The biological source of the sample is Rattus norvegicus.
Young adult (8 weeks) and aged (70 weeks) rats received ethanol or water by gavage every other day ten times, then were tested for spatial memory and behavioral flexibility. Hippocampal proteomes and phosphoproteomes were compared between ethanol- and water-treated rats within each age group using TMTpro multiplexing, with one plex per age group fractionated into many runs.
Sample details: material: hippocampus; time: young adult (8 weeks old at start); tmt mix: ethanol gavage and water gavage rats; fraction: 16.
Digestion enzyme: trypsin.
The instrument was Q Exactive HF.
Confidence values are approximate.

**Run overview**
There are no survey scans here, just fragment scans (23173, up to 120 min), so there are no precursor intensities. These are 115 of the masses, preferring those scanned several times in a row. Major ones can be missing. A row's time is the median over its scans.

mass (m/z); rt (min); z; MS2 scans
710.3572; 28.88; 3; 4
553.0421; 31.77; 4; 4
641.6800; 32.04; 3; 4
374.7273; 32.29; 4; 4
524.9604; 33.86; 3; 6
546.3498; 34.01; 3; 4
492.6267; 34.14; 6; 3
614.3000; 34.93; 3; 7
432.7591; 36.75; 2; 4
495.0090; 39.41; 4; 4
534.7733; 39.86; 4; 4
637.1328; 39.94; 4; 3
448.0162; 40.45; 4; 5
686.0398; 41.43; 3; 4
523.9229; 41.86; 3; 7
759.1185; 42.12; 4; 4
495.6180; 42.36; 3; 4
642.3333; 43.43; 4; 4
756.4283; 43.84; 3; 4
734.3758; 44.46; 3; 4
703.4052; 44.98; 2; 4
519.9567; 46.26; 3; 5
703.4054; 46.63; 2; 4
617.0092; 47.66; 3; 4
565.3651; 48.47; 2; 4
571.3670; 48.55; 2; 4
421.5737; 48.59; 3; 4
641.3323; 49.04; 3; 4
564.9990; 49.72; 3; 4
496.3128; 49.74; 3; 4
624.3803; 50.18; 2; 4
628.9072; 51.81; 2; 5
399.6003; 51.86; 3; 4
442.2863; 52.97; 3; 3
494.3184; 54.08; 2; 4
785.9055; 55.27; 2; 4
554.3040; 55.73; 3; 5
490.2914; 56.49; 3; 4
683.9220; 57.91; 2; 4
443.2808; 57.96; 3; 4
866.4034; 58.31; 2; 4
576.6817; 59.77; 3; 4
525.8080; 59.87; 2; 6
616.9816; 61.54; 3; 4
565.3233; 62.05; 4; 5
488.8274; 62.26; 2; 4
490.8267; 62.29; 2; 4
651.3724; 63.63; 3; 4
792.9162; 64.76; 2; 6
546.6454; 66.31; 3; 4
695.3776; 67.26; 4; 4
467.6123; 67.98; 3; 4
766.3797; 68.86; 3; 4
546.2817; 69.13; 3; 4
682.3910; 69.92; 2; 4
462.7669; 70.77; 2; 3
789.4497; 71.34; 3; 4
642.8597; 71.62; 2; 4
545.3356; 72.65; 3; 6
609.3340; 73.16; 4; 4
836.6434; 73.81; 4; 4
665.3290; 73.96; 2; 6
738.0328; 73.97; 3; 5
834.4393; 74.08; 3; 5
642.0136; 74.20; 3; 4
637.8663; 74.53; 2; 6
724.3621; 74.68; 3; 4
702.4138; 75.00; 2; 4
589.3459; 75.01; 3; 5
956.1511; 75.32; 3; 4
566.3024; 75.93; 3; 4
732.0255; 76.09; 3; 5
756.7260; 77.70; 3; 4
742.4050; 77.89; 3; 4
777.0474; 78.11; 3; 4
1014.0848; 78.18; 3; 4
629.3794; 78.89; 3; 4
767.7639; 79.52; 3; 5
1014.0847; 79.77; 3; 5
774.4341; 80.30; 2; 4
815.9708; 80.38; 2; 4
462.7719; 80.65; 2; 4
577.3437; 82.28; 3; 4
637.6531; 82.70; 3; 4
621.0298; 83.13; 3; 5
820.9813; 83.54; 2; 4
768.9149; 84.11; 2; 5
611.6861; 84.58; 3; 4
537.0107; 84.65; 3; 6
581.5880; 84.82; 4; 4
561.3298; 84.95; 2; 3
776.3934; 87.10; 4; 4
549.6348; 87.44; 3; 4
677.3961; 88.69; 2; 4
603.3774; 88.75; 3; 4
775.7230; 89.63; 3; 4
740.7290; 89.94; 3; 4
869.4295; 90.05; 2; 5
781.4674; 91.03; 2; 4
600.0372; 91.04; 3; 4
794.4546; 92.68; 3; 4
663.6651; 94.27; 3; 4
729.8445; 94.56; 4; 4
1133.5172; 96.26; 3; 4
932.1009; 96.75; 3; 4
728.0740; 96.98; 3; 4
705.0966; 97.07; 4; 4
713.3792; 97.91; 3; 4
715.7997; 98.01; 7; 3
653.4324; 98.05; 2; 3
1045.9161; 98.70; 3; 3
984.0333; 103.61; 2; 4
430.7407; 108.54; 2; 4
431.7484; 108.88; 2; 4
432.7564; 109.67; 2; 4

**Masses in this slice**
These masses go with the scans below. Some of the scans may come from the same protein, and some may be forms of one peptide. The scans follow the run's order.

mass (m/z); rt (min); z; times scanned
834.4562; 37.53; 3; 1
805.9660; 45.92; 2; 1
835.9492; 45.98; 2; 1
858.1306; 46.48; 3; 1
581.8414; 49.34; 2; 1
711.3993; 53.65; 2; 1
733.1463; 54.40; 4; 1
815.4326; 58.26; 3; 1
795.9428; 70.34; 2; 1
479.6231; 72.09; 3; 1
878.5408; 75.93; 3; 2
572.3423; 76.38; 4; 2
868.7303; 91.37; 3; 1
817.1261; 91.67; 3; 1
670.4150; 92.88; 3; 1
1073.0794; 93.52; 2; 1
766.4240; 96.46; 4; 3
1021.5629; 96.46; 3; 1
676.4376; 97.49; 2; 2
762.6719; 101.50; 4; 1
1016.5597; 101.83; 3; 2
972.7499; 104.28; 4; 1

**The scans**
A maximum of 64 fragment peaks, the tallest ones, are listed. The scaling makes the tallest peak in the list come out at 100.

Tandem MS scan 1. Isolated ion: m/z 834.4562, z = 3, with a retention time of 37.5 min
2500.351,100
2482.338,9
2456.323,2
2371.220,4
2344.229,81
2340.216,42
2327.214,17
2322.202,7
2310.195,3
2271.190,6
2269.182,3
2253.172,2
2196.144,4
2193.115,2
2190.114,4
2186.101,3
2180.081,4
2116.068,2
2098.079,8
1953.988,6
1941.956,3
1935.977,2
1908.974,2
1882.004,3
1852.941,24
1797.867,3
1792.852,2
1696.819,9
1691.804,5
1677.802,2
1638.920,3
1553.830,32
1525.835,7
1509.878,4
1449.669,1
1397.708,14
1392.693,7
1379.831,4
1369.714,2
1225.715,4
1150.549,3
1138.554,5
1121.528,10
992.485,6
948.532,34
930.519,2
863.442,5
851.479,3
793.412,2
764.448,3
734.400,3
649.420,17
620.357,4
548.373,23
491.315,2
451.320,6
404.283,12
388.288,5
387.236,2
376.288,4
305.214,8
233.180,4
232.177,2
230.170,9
Interpretation: [TMTpro]-VSENEEEK[TMTpro]PSDTPK[TMTpro]
Confidence in the match: 0.99
Not ruled out: -
Protein: F-actin monooxygenase (Mical3, A0A8I6A4K7)
Peaks accounted for: 305.214 is tag ion, 376.288 is a1, 404.283 is b1, 451.320 is y1, 491.315 is b2, 548.373 is y2, 620.357 is b3, 649.420 is y3, 734.400 is b4, 764.448 is y4, 851.479 is y5, 863.442 is b5, 930.519 is y6-H2O, 948.532 is y6, 992.485 is b6, 1121.528 is b7, 1509.878 is y8, 1525.835 is a8, 1553.830 is b8, 1638.920 is y9, 1852.941 is b11, 1882.004 is y11, 1935.977 is b12-H2O, 1953.988 is b12, 2098.079 is y13

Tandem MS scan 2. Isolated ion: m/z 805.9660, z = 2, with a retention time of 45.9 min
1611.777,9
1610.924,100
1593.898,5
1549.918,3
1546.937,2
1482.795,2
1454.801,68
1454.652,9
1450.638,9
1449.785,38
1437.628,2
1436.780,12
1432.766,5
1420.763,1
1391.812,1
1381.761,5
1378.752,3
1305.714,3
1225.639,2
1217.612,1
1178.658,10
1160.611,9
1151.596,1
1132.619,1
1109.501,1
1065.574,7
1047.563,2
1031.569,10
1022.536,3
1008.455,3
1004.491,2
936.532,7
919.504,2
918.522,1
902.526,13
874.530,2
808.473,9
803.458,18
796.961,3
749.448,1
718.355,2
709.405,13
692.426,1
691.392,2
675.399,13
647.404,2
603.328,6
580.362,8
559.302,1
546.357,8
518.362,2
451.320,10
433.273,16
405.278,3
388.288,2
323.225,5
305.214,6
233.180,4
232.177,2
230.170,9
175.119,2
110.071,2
Interpretation: [TMTpro]-QLEQVEEK[TMTpro]
Confidence in the match: 0.99
Not ruled out: -
Protein: F-actin monooxygenase (Mical3, A0A8I6A4K7)
Peaks accounted for: 305.214 is tag ion, 405.278 is a1, 433.273 is b1, 451.320 is y1, 518.362 is a2, 546.357 is b2, 580.362 is y2, 647.404 is a3, 675.399 is b3, 691.392 is y3-H2O, 709.405 is y3, 796.961 is precursor-H2O^2, 803.458 is b4, 808.473 is y4, 874.530 is a5, 902.526 is b5, 918.522 is y5-H2O, 919.504 is y5-NH3, 936.532 is y5, 1031.569 is b6, 1047.563 is y6-H2O, 1065.574 is y6, 1132.619 is a7, 1160.611 is b7, 1178.658 is y7, 1610.924 is precursor

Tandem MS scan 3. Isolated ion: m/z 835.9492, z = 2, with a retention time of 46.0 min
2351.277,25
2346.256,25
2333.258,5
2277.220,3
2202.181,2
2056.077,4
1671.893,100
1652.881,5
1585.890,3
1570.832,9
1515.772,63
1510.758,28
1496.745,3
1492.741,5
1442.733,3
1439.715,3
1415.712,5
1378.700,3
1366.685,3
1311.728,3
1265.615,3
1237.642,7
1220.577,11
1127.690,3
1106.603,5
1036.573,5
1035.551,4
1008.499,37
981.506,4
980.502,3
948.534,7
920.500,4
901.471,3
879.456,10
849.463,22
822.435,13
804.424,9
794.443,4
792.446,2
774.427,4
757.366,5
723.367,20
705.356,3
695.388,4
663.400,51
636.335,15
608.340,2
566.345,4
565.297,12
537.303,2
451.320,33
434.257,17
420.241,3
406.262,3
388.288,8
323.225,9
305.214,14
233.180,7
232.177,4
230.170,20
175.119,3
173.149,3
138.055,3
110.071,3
Interpretation: [TMTpro]-EMASVGEPDK[TMTpro]
Confidence in the match: 0.99
Not ruled out: -
Protein: F-actin monooxygenase (Mical3, A0A8I6A4K7)
Peaks accounted for: 305.214 is tag ion, 406.262 is a1, 434.257 is b1, 451.320 is y1, 537.303 is a2, 565.297 is b2, 566.345 is y2, 608.340 is a3, 636.335 is b3, 663.400 is y3, 705.356 is b4-H2O, 723.367 is b4, 774.427 is y4-H2O, 792.446 is y4, 794.443 is a5, 804.424 is b5-H2O, 822.435 is b5, 849.463 is y5, 879.456 is b6, 948.534 is y6, 980.502 is a7, 1008.499 is b7, 1106.603 is y8, 1220.577 is b9, 1237.642 is y9

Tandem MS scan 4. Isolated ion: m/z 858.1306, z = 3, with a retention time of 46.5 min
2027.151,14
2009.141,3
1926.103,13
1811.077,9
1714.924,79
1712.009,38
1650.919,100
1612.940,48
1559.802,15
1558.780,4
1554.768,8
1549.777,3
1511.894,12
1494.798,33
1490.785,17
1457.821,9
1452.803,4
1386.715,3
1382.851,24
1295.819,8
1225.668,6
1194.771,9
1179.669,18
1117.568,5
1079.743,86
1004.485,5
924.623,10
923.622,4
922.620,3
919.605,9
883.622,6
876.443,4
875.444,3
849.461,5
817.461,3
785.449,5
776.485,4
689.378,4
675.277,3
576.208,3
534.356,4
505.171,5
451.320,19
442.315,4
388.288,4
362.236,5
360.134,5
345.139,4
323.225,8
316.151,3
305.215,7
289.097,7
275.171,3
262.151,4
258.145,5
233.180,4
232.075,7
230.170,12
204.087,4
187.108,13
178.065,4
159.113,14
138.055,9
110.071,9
Interpretation: SVAC[Carbamidomethyl]QTDVVTESTDPVK[TMTpro]K[TMTpro]
Confidence in the match: 0.99
Not ruled out: -
Protein: Cortactin-binding protein 2 (Cttnbp2, Q2IBD4)
Peaks accounted for: 159.113 is a2, 187.108 is b2, 232.075 is AC[Carbamidomethyl] internal, 258.145 is b3, 289.097 is C[Carbamidomethyl]Q internal, 305.215 is tag ion, 316.151 is TDV internal, 345.139 is QTD internal, 360.134 is AC[Carbamidomethyl]Q internal, 442.315 is y2^2, 451.320 is y1, 505.171 is C[Carbamidomethyl]QTD internal, 883.622 is y2, 1079.743 is y4, 1194.771 is y5, 1295.819 is y6, 1382.851 is y7, 1511.894 is y8, 1612.940 is y9, 1712.009 is y10, 1811.077 is y11, 1926.103 is y12, 2009.141 is y13-H2O, 2027.151 is y13

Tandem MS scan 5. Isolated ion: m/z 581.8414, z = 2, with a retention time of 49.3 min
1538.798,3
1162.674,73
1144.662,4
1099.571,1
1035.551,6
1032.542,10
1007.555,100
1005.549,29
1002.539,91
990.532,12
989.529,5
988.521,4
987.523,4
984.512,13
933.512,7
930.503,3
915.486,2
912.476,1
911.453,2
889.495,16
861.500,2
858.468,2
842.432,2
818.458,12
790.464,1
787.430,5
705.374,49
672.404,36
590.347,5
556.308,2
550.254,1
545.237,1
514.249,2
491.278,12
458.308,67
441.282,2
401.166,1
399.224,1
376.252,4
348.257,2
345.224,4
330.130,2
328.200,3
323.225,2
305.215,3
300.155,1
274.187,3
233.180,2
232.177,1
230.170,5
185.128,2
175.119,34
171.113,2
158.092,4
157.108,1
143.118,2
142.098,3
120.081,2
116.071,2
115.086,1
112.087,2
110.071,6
Interpretation: [TMTpro]-ADVDLAVR
Confidence in the match: 0.99
Not ruled out: -
Protein: Aldehyde dehydrogenase X, mitochondrial (Aldh1b1, Q66HF8)
Peaks accounted for: 112.087 is imm(R-NH3), 157.108 is y1-H2O, 158.092 is y1-NH3, 175.119 is y1, 274.187 is y2, 300.155 is DLA internal, 305.215 is tag ion, 328.200 is y3-NH3, 330.130 is DVD internal, 345.224 is y3, 348.257 is a1, 376.252 is b1, 399.224 is VDLA internal, 441.282 is y4-NH3, 458.308 is y4, 491.278 is b2, 556.308 is y5-NH3, 590.347 is b3, 672.404 is y6, 705.374 is b4, 787.430 is y7, 790.464 is a5, 818.458 is b5, 861.500 is a6, 889.495 is b6, 1162.674 is precursor

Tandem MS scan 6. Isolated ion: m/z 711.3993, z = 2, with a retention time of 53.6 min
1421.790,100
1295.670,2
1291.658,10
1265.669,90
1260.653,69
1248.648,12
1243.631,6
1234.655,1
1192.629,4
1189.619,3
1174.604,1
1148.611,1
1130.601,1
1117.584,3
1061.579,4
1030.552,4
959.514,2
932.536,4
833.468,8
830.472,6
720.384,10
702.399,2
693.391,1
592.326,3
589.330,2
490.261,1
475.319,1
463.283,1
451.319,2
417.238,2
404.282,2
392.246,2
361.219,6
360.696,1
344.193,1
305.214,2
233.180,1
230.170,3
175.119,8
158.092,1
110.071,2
Interpretation: [TMTpro]-SAEQIVESVR
Confidence in the match: 0.99
Not ruled out: -
Protein: Thymidine phosphorylase (Sco2, A0A8I5ZWG1)
Peaks accounted for: 158.092 is y1-NH3, 175.119 is y1, 305.214 is tag ion, 344.193 is y3-NH3, 361.219 is y3, 392.246 is b1, 463.283 is b2, 490.261 is y4, 589.330 is y5, 592.326 is b3, 702.399 is precursor-H2O^2, 720.384 is b4, 830.472 is y7, 833.468 is b5, 932.536 is b6, 959.514 is y8, 1030.552 is y9, 1061.579 is b7, 1130.601 is b8-H2O, 1148.611 is b8, 1421.790 is precursor

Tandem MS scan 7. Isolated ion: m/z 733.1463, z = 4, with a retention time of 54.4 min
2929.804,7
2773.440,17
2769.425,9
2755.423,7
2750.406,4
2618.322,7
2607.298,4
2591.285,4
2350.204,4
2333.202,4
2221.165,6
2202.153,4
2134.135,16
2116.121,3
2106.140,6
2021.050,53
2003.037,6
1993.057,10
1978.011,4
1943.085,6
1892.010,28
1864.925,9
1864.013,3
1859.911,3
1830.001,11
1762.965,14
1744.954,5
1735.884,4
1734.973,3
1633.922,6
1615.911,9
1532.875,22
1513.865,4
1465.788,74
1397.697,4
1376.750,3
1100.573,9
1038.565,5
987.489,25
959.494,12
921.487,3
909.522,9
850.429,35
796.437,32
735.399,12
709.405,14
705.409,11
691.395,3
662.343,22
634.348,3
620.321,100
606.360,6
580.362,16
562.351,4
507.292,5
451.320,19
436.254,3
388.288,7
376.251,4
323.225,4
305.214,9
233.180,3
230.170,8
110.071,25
Interpretation: [TMTpro]-MAVEDHLK[TMTpro]TEEELSEEK[TMTpro]
Confidence in the match: 0.99
Not ruled out: -
Protein: F-actin monooxygenase (Mical3, A0A8I6A4K7)
Peaks accounted for: 110.071 is imm(H), 305.214 is tag ion, 436.254 is b1, 451.320 is y1, 507.292 is b2, 562.351 is y2-H2O, 580.362 is y2, 606.360 is b3, 691.395 is y3-H2O, 709.405 is y3, 735.399 is b4, 796.437 is y4, 850.429 is b5, 909.522 is y5, 959.494 is a6, 987.489 is b6, 1038.565 is y6, 1100.573 is b7, 1397.697 is y9, 1532.875 is b8, 1615.911 is b9-H2O, 1633.922 is b9, 1734.973 is a10, 1744.954 is b10-H2O, 1762.965 is b10, 1830.001 is y10, 1864.013 is a11, 1892.010 is b11, 1943.085 is y11, 1993.057 is a12, 2003.037 is b12-H2O, 2021.050 is b12, 2106.140 is a13, 2116.121 is b13-H2O, 2134.135 is b13, 2221.165 is b14, 2333.202 is b15-NH3, 2350.204 is b15

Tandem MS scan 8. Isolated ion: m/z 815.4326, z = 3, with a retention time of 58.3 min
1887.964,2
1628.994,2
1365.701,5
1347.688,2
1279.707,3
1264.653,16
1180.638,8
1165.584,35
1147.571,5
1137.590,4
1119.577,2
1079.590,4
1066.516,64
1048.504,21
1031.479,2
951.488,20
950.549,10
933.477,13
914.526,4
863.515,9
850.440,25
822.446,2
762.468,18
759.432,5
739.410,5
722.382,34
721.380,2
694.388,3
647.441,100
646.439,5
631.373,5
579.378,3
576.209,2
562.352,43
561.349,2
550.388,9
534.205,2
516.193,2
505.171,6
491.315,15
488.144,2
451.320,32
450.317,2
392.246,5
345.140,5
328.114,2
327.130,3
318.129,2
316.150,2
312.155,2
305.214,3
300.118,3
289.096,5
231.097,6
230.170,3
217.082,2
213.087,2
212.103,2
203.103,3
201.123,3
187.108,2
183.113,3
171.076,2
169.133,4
Interpretation: [TMTpro]-SVAC[Carbamidomethyl]QTDVVTESTDPVK[TMTpro]
Confidence in the match: 0.99
Not ruled out: -
Protein: Cortactin-binding protein 2 (Cttnbp2, Q2IBD4)
Peaks accounted for: 183.113 is VT-H2O internal, 201.123 is VT internal, 203.103 is TE-CO internal, 213.087 is DP internal, 217.082 is TD internal, 231.097 is TE internal, 289.096 is C[Carbamidomethyl]Q internal, 300.118 is TES-H2O internal, 305.214 is tag ion, 312.155 is DPV internal, 316.150 is TDV internal, 318.129 is TES internal, 327.130 is QTD-H2O internal, 345.140 is QTD internal, 392.246 is b1, 451.320 is y1, 491.315 is b2, 505.171 is C[Carbamidomethyl]QTD internal, 550.388 is y2, 562.352 is b3, 647.441 is y3, 694.388 is a4, 722.382 is b4, 762.468 is y4, 822.446 is a5, 850.440 is b5, 863.515 is y5, 933.477 is b6-H2O, 950.549 is y6, 951.488 is b6, 1048.504 is b7-H2O, 1066.516 is b7, 1079.590 is y7, 1137.590 is a8, 1147.571 is b8-H2O, 1165.584 is b8, 1180.638 is y8, 1264.653 is b9, 1279.707 is y9, 1347.688 is b10-H2O, 1365.701 is b10

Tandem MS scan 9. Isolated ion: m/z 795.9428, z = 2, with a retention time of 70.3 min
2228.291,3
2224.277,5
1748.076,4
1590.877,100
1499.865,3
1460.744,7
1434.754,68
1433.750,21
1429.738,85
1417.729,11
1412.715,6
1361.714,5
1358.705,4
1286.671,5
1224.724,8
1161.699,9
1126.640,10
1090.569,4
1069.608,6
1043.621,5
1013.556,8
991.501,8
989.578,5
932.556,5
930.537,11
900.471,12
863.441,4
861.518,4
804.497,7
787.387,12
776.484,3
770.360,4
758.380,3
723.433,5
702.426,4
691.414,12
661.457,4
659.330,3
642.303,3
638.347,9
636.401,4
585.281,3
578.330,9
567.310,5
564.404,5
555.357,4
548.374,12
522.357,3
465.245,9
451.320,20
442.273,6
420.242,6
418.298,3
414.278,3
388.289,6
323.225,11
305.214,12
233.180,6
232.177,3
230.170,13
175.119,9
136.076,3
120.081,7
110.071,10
Interpretation: [TMTpro]-C[Carbamidomethyl]LIIGAGPC[Carbamidomethyl]GLR
Confidence in the match: 0.99
Not ruled out: -
Protein: F-actin monooxygenase (Mical3, A0A8I6A4K7)
Peaks accounted for: 175.119 is y1, 305.214 is tag ion, 465.245 is b1, 578.330 is b2, 585.281 is y5-NH3, 642.303 is y6-NH3, 659.330 is y6, 691.414 is b3, 770.360 is y8-NH3, 787.387 is y8, 804.497 is b4, 861.518 is b5, 900.471 is y9, 932.556 is b6, 989.578 is b7, 1013.556 is y10, 1126.640 is y11, 1590.877 is precursor
Another precursor seems to contribute: [TMTpro]-DFAPGK[TMTpro]PLNC[Carbamidomethyl]IIK[TMTpro] (3+), giving 451.320 is y1, 564.404 is y2, 567.310 is b2, 638.347 is b3, 1161.699 is y7, 1224.724 is b6, 1748.076 is y10

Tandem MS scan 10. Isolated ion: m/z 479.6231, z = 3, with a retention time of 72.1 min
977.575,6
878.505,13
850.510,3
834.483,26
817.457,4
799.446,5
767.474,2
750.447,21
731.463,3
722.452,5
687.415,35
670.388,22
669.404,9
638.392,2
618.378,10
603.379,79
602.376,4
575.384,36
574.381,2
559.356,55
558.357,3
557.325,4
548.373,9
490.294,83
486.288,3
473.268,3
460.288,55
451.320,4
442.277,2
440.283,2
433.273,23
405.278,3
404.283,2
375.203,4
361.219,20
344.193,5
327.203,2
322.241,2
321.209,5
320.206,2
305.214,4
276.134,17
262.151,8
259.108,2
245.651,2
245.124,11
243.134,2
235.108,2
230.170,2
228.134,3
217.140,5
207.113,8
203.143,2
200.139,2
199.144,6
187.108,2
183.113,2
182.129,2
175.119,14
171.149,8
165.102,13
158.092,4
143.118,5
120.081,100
Interpretation: [TMTpro]-QGIFQVVVSR
Confidence in the match: 0.99
Not ruled out: -
Protein: Sideroflexin-3 (Sfxn3, Q9JHY2)
Peaks accounted for: 120.081 is imm(F), 158.092 is y1-NH3, 171.149 is VV-CO internal, 175.119 is y1, 187.108 is VS internal, 199.144 is VV internal, 200.139 is QV-CO internal, 228.134 is QV internal, 245.124 is y2-NH3, 262.151 is y2, 276.134 is FQ internal, 305.214 is tag ion, 327.203 is QVV internal, 344.193 is y3-NH3, 361.219 is y3, 375.203 is FQV internal, 405.278 is a1, 433.273 is b1, 442.277 is y4-H2O, 460.288 is y4, 473.268 is b2-NH3, 490.294 is b2, 559.356 is y5, 575.384 is a3, 603.379 is b3, 669.404 is y6-H2O, 670.388 is y6-NH3, 687.415 is y6, 722.452 is a4, 750.447 is b4, 817.457 is y7-NH3, 834.483 is y7, 850.510 is a5, 878.505 is b5, 977.575 is b6

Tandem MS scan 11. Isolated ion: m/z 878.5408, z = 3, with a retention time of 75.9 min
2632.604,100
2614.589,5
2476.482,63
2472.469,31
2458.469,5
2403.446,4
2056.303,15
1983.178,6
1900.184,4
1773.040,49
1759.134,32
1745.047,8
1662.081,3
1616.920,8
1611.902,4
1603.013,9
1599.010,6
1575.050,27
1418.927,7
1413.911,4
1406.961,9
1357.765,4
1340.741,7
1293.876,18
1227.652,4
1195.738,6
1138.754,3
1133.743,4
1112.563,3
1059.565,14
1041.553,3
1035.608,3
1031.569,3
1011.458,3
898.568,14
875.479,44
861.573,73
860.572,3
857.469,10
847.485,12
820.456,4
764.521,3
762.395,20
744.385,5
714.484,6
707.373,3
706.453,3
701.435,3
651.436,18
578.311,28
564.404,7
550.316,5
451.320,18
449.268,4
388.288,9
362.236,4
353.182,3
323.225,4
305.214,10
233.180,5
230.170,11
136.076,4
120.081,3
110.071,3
Interpretation: [TMTpro]-GSEPSLPSPALK[TMTpro]PISLK[TMTpro]
Confidence in the match: 0.99
Not ruled out: -
Protein: F-actin monooxygenase (Mical3, A0A8I6A4K7)
Peaks accounted for: 305.214 is tag ion, 353.182 is PSPA internal, 362.236 is b1, 449.268 is b2, 451.320 is y1, 550.316 is a3, 564.404 is y2, 578.311 is b3, 651.436 is y3, 714.484 is PALK[TMTpro] internal, 744.385 is b5-H2O, 762.395 is b5, 764.521 is y4, 847.485 is a6, 857.469 is b6-H2O, 861.573 is y5, 875.479 is b6, 898.568 is PSPALK[TMTpro] internal, 1031.569 is a8, 1035.608 is b15^2, 1041.553 is b8-H2O, 1059.565 is b8, 1227.652 is b10, 1293.876 is y6, 1340.741 is b11, 1406.961 is y7, 1575.050 is y9, 1662.081 is y10, 1745.047 is a12, 1759.134 is y11, 1773.040 is b12, 1983.178 is b14, 2056.303 is y14

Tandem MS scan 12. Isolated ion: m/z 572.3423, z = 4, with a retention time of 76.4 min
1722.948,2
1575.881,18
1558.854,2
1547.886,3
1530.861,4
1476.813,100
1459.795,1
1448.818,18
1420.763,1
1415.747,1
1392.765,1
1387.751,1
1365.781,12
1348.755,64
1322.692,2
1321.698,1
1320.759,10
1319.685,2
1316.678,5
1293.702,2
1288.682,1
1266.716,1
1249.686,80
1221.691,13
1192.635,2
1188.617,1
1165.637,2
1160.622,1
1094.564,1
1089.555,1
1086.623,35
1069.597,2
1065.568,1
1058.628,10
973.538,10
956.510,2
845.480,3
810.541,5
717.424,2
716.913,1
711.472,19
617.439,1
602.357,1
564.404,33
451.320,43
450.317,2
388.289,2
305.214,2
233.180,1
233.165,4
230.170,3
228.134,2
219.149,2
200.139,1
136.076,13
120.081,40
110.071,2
Interpretation: [TMTpro]-GTRPEQLYVQVFLK[TMTpro]
Confidence in the match: 0.99
Not ruled out: -
Protein: ER membrane protein complex subunit 1 (Emc1, A0A8I5ZYA8)
Peaks accounted for: 120.081 is imm(F), 136.076 is imm(Y), 200.139 is VQ-CO internal, 228.134 is VQ internal, 305.214 is tag ion, 451.320 is y1, 564.404 is y2, 602.357 is b3-NH3, 711.472 is y3, 810.541 is y4, 845.480 is b5, 956.510 is b6-NH3, 973.538 is b6, 1058.628 is a7, 1069.597 is b7-NH3, 1086.623 is b7, 1221.691 is a8, 1249.686 is b8, 1320.759 is a9, 1348.755 is b9, 1448.818 is a10, 1459.795 is b10-NH3, 1476.813 is b10, 1547.886 is a11, 1558.854 is b11-NH3, 1575.881 is b11, 1722.948 is b12

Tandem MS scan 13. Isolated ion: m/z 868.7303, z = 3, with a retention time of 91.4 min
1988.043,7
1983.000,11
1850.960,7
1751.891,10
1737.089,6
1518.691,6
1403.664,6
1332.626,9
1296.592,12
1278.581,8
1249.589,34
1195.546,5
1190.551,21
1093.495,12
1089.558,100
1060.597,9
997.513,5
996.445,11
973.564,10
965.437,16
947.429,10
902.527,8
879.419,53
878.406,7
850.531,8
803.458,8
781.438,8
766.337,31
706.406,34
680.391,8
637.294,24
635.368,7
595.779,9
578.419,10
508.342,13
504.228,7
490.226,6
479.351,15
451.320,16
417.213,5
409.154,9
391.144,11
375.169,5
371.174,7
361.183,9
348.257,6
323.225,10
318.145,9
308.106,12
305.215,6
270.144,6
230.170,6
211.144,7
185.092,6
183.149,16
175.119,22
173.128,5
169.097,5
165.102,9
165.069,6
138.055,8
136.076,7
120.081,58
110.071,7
Interpretation: FC[Carbamidomethyl]TLLGGTTADAM[Oxidation]C[Carbamidomethyl]PILEFEADR
Confidence in the match: 0.90
Not ruled out: -
Protein: ATPase H+ transporting V0 subunit D1 (Atp6v0d1, F7FFW7)
Peaks accounted for: 120.081 is imm(F), 175.119 is y1, 183.149 is PI-CO internal, 211.144 is PI internal, 308.106 is b2, 361.183 is y3, 371.174 is C[Carbamidomethyl]PI internal, 375.169 is C[Carbamidomethyl]TL internal, 391.144 is b3-H2O, 409.154 is b3, 490.226 is y4, 504.228 is b4-H2O, 637.294 is y5, 766.337 is y6, 879.419 is y7, 1089.558 is y9, 1190.551 is b12-H2O, 1249.589 is y10, 1332.626 is y11-CH4SO, 1403.664 is y12-CH4SO, 1518.691 is y13-CH4SO

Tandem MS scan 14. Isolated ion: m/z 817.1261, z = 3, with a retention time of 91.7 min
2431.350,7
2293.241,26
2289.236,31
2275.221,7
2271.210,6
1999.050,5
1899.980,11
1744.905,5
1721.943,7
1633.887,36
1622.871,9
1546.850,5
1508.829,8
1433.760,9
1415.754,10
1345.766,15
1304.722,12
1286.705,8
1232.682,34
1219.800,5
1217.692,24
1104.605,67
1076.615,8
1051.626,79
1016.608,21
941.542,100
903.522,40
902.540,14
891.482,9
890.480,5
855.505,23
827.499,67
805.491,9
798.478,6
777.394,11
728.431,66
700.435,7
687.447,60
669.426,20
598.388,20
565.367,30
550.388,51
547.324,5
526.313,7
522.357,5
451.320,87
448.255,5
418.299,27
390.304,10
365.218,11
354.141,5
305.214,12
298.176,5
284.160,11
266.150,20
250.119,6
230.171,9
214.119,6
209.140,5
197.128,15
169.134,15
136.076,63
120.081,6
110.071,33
Interpretation: [TMTpro]-IFYVNYLSELSEHVK[TMTpro]
Confidence in the match: 0.99
Not ruled out: -
Protein: Rho GTPase activating protein 1 (Arhgap1, A0A0G2JYR5)
Peaks accounted for: 110.071 is imm(H), 120.081 is imm(F), 136.076 is imm(Y), 214.119 is VN internal, 305.214 is tag ion, 354.141 is SEH internal, 390.304 is a1, 418.299 is b1, 451.320 is y1, 550.388 is y2, 565.367 is b2, 687.447 is y3, 700.435 is a3, 728.431 is b3, 798.478 is y4-H2O, 827.499 is b4, 903.522 is y5, 941.542 is b5, 1016.608 is y6, 1076.615 is a6, 1104.605 is b6, 1217.692 is b7, 1232.682 is y8, 1286.705 is b8-H2O, 1304.722 is b8, 1345.766 is y9, 1415.754 is b9-H2O, 1433.760 is b9, 1508.829 is y10, 1546.850 is b10, 1622.871 is y11, 1633.887 is b11, 1721.943 is y12, 1744.905 is b12-H2O, 1899.980 is b13, 1999.050 is b14
Another precursor seems to contribute: [TMTpro]-EDEVLVNDVDLPPWAK[TMTpro] (3+), giving 522.357 is y2, 777.394 is b4, 805.491 is y4, 890.480 is b5, 902.540 is y5

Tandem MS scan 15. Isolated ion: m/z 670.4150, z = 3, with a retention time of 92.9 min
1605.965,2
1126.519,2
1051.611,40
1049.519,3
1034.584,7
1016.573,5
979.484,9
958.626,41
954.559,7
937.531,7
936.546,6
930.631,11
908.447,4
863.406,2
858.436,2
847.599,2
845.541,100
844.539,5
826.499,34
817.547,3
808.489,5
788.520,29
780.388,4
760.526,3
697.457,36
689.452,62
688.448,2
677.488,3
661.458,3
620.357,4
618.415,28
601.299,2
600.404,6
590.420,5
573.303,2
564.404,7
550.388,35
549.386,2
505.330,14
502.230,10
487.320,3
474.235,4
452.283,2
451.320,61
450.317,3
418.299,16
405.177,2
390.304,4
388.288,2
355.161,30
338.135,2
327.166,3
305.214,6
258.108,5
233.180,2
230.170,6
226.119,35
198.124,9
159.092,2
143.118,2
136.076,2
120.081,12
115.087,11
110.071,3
Interpretation: [TMTpro]-ISIAVGLPQEFVK[TMTpro]
Confidence in the match: 0.99
Not ruled out: -
Protein: Zinc finger E-box binding homeobox 2 (Zeb2, A0A8I6GES1)
Peaks accounted for: 120.081 is imm(F), 198.124 is PQ-CO internal, 226.119 is PQ internal, 258.108 is QE internal, 305.214 is tag ion, 355.161 is PQE internal, 390.304 is a1, 405.177 is QEF internal, 418.299 is b1, 451.320 is y1, 487.320 is b2-H2O, 502.230 is PQEF internal, 505.330 is b2, 550.388 is y2, 590.420 is a3, 600.404 is b3-H2O, 601.299 is PQEFV internal, 618.415 is b3, 661.458 is a4, 689.452 is b4, 697.457 is y3, 760.526 is a5, 788.520 is b5, 808.489 is y4-H2O, 817.547 is a6, 826.499 is y4, 845.541 is b6, 930.631 is a7, 936.546 is y5-H2O, 937.531 is y5-NH3, 954.559 is y5, 958.626 is b7, 1034.584 is y6-NH3, 1051.611 is y6

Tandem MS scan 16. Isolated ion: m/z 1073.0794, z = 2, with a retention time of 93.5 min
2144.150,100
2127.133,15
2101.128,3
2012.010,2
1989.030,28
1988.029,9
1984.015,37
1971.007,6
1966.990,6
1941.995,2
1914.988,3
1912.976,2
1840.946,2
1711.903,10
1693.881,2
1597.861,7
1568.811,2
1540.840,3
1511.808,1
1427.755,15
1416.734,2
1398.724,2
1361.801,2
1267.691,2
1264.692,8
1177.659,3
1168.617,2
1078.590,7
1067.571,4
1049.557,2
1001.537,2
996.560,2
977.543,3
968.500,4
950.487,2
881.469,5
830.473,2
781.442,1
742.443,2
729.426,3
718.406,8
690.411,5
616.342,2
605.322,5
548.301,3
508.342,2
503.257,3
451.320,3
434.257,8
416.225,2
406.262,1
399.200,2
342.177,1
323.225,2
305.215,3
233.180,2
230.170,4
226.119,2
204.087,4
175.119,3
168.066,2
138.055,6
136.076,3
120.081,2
Interpretation: [TMTpro]-ENGIYSVTFTLLSGPSR
Confidence in the match: 0.99
Not ruled out: -
Protein: BR serine/threonine kinase 2 (Brsk2, A0A8I6ABA6)
Peaks accounted for: 120.081 is imm(F), 136.076 is imm(Y), 175.119 is y1, 305.215 is tag ion, 342.177 is y3-NH3, 399.200 is y4-NH3, 406.262 is a1, 416.225 is y4, 434.257 is b1, 503.257 is y5, 548.301 is b2, 605.322 is b3, 616.342 is y6, 690.411 is a4, 718.406 is b4, 729.426 is y7, 830.473 is y8, 881.469 is b5, 950.487 is b6-H2O, 968.500 is b6, 977.543 is y9, 1049.557 is b7-H2O, 1067.571 is b7, 1078.590 is y10, 1168.617 is b8, 1177.659 is y11, 1264.692 is y12, 1398.724 is b10-H2O, 1416.734 is b10, 1427.755 is y13, 1511.808 is b11-H2O, 1540.840 is y14, 1597.861 is y15, 1693.881 is y16-H2O, 1711.903 is y16

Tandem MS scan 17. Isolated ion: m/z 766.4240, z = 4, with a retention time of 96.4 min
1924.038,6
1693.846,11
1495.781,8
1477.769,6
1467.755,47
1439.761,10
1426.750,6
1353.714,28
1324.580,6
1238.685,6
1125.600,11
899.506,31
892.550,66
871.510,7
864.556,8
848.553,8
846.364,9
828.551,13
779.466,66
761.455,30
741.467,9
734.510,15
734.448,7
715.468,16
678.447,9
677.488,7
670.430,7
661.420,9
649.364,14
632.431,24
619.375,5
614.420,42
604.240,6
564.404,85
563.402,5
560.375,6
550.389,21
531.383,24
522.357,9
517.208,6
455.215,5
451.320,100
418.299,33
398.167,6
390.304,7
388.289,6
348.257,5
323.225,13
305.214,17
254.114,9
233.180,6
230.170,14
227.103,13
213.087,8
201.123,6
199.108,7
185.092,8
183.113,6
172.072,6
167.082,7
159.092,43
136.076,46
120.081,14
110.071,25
Interpretation: [TMTpro]-IITM[Oxidation]LPSSMNSIEVYSGANGILK[TMTpro]
Confidence in the match: 0.99
Not ruled out: -
Protein: 3-hydroxyisobutyrate dehydrogenase, mitochondrial (Hibadh, P29266)
Peaks accounted for: 136.076 is imm(Y), 167.082 is PS-H2O internal, 172.072 is NG internal, 183.113 is SI-H2O internal, 185.092 is PS internal, 201.123 is SI internal, 305.214 is tag ion, 390.304 is a1, 418.299 is b1, 451.320 is y1, 517.208 is PSSMN internal, 531.383 is b2, 564.404 is y2, 604.240 is PSSMNS internal, 614.420 is b3-H2O, 632.431 is b3, 677.488 is y3, 715.468 is b4-CH4SO, 734.510 is y4, 761.455 is b4-H2O, 779.466 is b4, 828.551 is b5-CH4SO, 848.553 is y5, 864.556 is a5, 892.550 is b5, 1477.769 is b11-H2O, 1495.781 is b11

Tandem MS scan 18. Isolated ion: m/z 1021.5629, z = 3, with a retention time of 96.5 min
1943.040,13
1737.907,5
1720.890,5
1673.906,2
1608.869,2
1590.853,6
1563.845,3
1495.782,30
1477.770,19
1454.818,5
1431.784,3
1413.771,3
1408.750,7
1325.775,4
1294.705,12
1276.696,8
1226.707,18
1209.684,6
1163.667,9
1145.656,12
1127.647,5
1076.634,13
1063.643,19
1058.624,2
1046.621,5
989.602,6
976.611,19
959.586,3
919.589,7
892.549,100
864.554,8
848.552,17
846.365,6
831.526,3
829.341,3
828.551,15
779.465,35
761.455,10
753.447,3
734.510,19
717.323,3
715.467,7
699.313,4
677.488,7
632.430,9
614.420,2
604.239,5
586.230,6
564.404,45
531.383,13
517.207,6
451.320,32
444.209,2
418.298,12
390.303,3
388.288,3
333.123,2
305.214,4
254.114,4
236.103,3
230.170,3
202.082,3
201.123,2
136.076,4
The same neutral mass as scan 17, in a different charge state and at about the same time. The peaks in common include that scan's b4, b5, b11, y1, y2, y3, y4 and y5.
Interpretation: [TMTpro]-IITM[Oxidation]LPSSMNSIEVYSGANGILK[TMTpro]
Confidence in the match: 0.99
Not ruled out: -
Protein: 3-hydroxyisobutyrate dehydrogenase, mitochondrial (Hibadh, P29266)
Peaks accounted for: 136.076 is imm(Y), 201.123 is SI internal, 202.082 is NS internal, 305.214 is tag ion, 333.123 is SMN internal, 390.303 is a1, 418.298 is b1, 444.209 is NSIE internal, 451.320 is y1, 517.207 is PSSMN internal, 531.383 is b2, 564.404 is y2, 604.239 is PSSMNS internal, 614.420 is b3-H2O, 632.430 is b3, 677.488 is y3, 715.467 is b4-CH4SO, 734.510 is y4, 761.455 is b4-H2O, 779.465 is b4, 828.551 is b5-CH4SO, 831.526 is y5-NH3, 848.552 is y5, 864.554 is a5, 892.549 is b5, 919.589 is y6, 959.586 is y7-NH3, 976.611 is y7, 989.602 is b6, 1046.621 is y8-NH3, 1058.624 is b7-H2O, 1063.643 is y8, 1076.634 is b7, 1145.656 is b8-H2O, 1163.667 is b8, 1209.684 is y9-NH3, 1226.707 is y9, 1276.696 is b9-H2O, 1294.705 is b9, 1325.775 is y10, 1408.750 is b10, 1431.784 is b11-CH4SO, 1454.818 is y11, 1477.770 is b11-H2O, 1495.782 is b11, 1590.853 is b12-H2O, 1608.869 is b12, 1673.906 is b13-CH4SO, 1720.890 is b13-NH3, 1737.907 is b13

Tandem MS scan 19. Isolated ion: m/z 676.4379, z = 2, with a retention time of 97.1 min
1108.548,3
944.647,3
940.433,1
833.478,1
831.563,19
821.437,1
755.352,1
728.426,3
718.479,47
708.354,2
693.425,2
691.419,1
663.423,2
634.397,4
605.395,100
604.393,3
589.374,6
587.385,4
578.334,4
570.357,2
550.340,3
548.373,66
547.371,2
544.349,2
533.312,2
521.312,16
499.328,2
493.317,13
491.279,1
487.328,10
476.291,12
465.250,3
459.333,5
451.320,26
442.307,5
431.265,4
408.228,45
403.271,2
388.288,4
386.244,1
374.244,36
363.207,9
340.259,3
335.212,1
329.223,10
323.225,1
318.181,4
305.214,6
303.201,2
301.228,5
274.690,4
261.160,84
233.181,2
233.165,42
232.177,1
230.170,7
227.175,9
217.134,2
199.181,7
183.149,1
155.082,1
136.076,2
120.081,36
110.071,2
Interpretation: FLFILLGPK[TMTpro]
Confidence in the match: 0.99
Not ruled out: -
Protein: Electrogenic sodium bicarbonate cotransporter 1 (Slc4a4, Q9JI66)
Peaks accounted for: 120.081 is imm(F), 155.082 is GP internal, 199.181 is IL-CO internal, 227.175 is IL internal, 233.165 is a2, 261.160 is b2, 305.214 is tag ion, 340.259 is ILL internal, 374.244 is LFI internal, 408.228 is b3, 451.320 is y1, 487.328 is LFIL internal, 493.317 is a4, 521.312 is b4, 548.373 is y2, 587.385 is y3-H2O, 605.395 is y3, 634.397 is b5, 718.479 is y4, 831.563 is y5, 944.647 is y6

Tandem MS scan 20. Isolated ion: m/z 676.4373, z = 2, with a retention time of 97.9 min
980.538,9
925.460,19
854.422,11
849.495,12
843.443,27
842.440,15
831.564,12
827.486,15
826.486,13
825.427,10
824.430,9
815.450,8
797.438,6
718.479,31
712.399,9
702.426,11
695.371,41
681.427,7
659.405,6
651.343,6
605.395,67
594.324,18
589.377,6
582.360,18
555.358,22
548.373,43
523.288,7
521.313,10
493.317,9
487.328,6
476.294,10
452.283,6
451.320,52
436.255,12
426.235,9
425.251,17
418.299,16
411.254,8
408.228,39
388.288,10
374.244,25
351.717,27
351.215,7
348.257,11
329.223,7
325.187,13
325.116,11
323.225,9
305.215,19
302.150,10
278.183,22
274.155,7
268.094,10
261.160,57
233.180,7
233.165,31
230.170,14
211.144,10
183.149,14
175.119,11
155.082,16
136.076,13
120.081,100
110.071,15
Same precursor as scan 19. Shared peaks include scan 19's b2, b3, b4, y1, y2, y3, y4 and y5.
Interpretation: FLFILLGPK[TMTpro]
Confidence in the match: 0.99
Not ruled out: -
Protein: Electrogenic sodium bicarbonate cotransporter 1 (Slc4a4, Q9JI66)
Peaks accounted for: 120.081 is imm(F), 233.165 is a2, 261.160 is b2, 305.215 is tag ion, 374.244 is LFI internal, 408.228 is b3, 451.320 is y1, 487.328 is LFIL internal, 493.317 is a4, 521.313 is b4, 548.373 is y2, 605.395 is y3, 718.479 is y4, 831.564 is y5

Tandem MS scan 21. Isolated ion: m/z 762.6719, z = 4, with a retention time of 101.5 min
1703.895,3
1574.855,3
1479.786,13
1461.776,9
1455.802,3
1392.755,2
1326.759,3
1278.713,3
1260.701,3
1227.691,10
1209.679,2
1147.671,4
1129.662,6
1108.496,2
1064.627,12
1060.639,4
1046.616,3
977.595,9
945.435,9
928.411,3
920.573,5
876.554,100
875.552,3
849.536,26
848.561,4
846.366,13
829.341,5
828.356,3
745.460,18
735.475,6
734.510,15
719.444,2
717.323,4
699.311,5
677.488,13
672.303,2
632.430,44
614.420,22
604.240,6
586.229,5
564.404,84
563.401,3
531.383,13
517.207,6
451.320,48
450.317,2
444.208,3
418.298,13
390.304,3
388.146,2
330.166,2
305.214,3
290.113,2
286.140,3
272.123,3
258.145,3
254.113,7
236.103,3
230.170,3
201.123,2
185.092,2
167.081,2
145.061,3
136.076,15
Against scan 18, the neutral mass is about 15.01 Da lighter. Shared peaks include that scan's b1, b2, b3, y1, y2, y3 and y4.
Interpretation: [TMTpro]-IITMLPSSMNSIEVYSGAN[Deamidated]GILK[TMTpro]
Confidence in the match: 0.99
Not ruled out: -
Protein: 3-hydroxyisobutyrate dehydrogenase, mitochondrial (Hibadh, P29266)
Peaks accounted for: 136.076 is imm(Y), 145.061 is SG internal, 167.081 is PS-H2O internal, 185.092 is PS internal, 201.123 is SI internal, 254.113 is PSS-H2O internal, 272.123 is PSS internal, 286.140 is N[Deamidated]GI internal, 305.214 is tag ion, 330.166 is SIE internal, 390.304 is a1, 418.298 is b1, 444.208 is NSIE internal, 451.320 is y1, 517.207 is PSSMN internal, 531.383 is b2, 564.404 is y2, 604.240 is PSSMNS internal, 614.420 is b3-H2O, 632.430 is b3, 677.488 is y3, 734.510 is y4, 745.460 is b4-H2O, 848.561 is a5, 849.536 is y5, 876.554 is b5, 920.573 is y6, 977.595 is y7, 1046.616 is y8-H2O, 1060.639 is b7, 1064.627 is y8, 1129.662 is b8-H2O, 1147.671 is b8, 1209.679 is y9-H2O, 1227.691 is y9, 1260.701 is b9-H2O, 1278.713 is b9, 1326.759 is y10, 1392.755 is b10, 1455.802 is y11, 1461.776 is b11-H2O, 1479.786 is b11, 1574.855 is b12-H2O, 1703.895 is b13-H2O

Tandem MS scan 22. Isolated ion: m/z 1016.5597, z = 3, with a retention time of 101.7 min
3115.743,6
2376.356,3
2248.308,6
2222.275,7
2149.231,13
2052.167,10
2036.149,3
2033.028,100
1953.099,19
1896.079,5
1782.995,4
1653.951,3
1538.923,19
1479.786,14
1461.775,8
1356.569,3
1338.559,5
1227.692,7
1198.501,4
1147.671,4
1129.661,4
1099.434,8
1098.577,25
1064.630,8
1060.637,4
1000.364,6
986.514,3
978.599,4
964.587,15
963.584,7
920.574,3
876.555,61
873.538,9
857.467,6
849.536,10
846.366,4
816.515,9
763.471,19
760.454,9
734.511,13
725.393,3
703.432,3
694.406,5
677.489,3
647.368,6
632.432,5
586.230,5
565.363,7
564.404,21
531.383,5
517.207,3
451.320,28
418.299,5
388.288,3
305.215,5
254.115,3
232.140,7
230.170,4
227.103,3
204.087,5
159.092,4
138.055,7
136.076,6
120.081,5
The same neutral mass as scan 21, at another charge and at about the same time. Recurring here: scan 21's y1, y2, y3, y4, y5, y6, y8 and y9.
Interpretation: [TMTpro]-IITMLPSSMNSIEVYSGAN[Deamidated]GILK[TMTpro]
Confidence in the match: 0.99
Not ruled out: -
Protein: 3-hydroxyisobutyrate dehydrogenase, mitochondrial (Hibadh, P29266)
Peaks accounted for: 136.076 is imm(Y), 305.215 is tag ion, 418.299 is b1, 451.320 is y1, 517.207 is PSSMN internal, 531.383 is b2, 564.404 is y2, 632.432 is b3, 677.489 is y3, 734.511 is y4, 763.471 is b4, 849.536 is y5, 876.555 is b5, 920.574 is y6, 1060.637 is b7, 1064.630 is y8, 1129.661 is b8-H2O, 1147.671 is b8, 1227.692 is y9, 1461.775 is b11-H2O, 1479.786 is b11

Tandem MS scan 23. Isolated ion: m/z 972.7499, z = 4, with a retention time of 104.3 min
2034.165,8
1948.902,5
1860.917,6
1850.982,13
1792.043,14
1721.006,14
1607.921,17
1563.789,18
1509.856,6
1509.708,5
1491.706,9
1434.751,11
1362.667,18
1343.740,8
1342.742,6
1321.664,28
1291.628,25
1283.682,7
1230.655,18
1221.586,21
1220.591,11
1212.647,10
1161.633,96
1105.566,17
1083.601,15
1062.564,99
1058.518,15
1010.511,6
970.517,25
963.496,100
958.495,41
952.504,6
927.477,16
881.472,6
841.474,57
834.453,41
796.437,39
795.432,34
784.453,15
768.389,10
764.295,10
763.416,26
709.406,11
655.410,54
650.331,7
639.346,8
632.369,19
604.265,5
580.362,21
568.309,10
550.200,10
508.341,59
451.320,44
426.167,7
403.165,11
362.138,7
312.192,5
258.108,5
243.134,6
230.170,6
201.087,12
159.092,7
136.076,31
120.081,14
Interpretation: [TMTpro]-EESLAEVVC[Carbamidomethyl]LEM[Oxidation]VDLPLTGAQAELEGEFGK[TMTpro]
Confidence in the match: 0.99
Not ruled out: -
Protein: ER membrane protein complex subunit 1 (Emc1, A0A8I5ZYA8)
Peaks accounted for: 120.081 is imm(F), 201.087 is AE internal, 243.134 is LE internal, 312.192 is PLT internal, 362.138 is M[Oxidation]VD internal, 403.165 is C[Carbamidomethyl]LE internal, 451.320 is y1, 508.341 is y2, 550.200 is C[Carbamidomethyl]LEM[Oxidation] internal, 568.309 is PLTGAQ internal, 650.331 is b3, 655.410 is y3, 763.416 is b4, 784.453 is y4, 834.453 is b5, 841.474 is y5, 952.504 is y6-H2O, 963.496 is b6, 970.517 is y6, 1062.564 is b7, 1083.601 is y7, 1161.633 is b8, 1212.647 is y8, 1283.682 is y9, 1321.664 is b9, 1434.751 is b10, 1563.789 is b11, 1850.982 is y15, 1860.917 is b14-CH4SO

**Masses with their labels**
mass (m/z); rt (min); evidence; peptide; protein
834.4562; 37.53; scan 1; [TMTpro]-VSENEEEK[TMTpro]PSDTPK[TMTpro]; Mical3
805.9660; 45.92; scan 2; [TMTpro]-QLEQVEEK[TMTpro]; Mical3
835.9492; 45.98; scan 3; [TMTpro]-EMASVGEPDK[TMTpro]; Mical3
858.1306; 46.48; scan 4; SVAC[Carbamidomethyl]QTDVVTESTDPVK[TMTpro]K[TMTpro]; Cttnbp2
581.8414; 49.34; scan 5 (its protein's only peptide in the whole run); [TMTpro]-ADVDLAVR; Aldh1b1 (rests on one peptide)
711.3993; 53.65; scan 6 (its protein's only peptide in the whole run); [TMTpro]-SAEQIVESVR; Sco2 (rests on one peptide)
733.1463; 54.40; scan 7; [TMTpro]-MAVEDHLK[TMTpro]TEEELSEEK[TMTpro]; Mical3
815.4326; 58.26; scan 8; [TMTpro]-SVAC[Carbamidomethyl]QTDVVTESTDPVK[TMTpro]; Cttnbp2
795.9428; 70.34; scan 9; [TMTpro]-C[Carbamidomethyl]LIIGAGPC[Carbamidomethyl]GLR; Mical3
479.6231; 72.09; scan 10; [TMTpro]-QGIFQVVVSR; Sfxn3
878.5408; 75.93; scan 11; [TMTpro]-GSEPSLPSPALK[TMTpro]PISLK[TMTpro]; Mical3
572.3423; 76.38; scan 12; [TMTpro]-GTRPEQLYVQVFLK[TMTpro]; Emc1
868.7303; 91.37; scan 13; FC[Carbamidomethyl]TLLGGTTADAM[Oxidation]C[Carbamidomethyl]PILEFEADR; Atp6v0d1
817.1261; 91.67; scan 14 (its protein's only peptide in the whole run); [TMTpro]-IFYVNYLSELSEHVK[TMTpro]; Arhgap1 (rests on one peptide)
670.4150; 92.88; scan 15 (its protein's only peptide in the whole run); [TMTpro]-ISIAVGLPQEFVK[TMTpro]; Zeb2 (rests on one peptide)
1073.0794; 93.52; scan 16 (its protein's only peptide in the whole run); [TMTpro]-ENGIYSVTFTLLSGPSR; Brsk2 (rests on one peptide)
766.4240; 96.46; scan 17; [TMTpro]-IITM[Oxidation]LPSSMNSIEVYSGANGILK[TMTpro]; Hibadh
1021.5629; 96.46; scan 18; [TMTpro]-IITM[Oxidation]LPSSMNSIEVYSGANGILK[TMTpro]; Hibadh
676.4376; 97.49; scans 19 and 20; FLFILLGPK[TMTpro]; Slc4a4
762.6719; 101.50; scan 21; [TMTpro]-IITMLPSSMNSIEVYSGAN[Deamidated]GILK[TMTpro]; Hibadh
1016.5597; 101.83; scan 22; [TMTpro]-IITMLPSSMNSIEVYSGAN[Deamidated]GILK[TMTpro]; Hibadh
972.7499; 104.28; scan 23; [TMTpro]-EESLAEVVC[Carbamidomethyl]LEM[Oxidation]VDLPLTGAQAELEGEFGK[TMTpro]; Emc1

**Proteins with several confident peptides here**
- Scans 1, 2, 3, 7, 9 and 11: 6 peptides of F-actin monooxygenase (Mical3, A0A8I6A4K7). These scans cover residues 89-100, 600-609, 1331-1344, 1552-1568, 2055-2062 and 2136-2152 of its 2200 residues.
- Scans 4 and 8: 2 peptides of Cortactin-binding protein 2 (Cttnbp2, Q2IBD4). These scans cover residues 303-320 of its 1649 residues.
- Scans 12 and 23: 2 peptides of ER membrane protein complex subunit 1 (Emc1, A0A8I5ZYA8). These scans cover residues 399-412 and 446-475 of its 996 residues.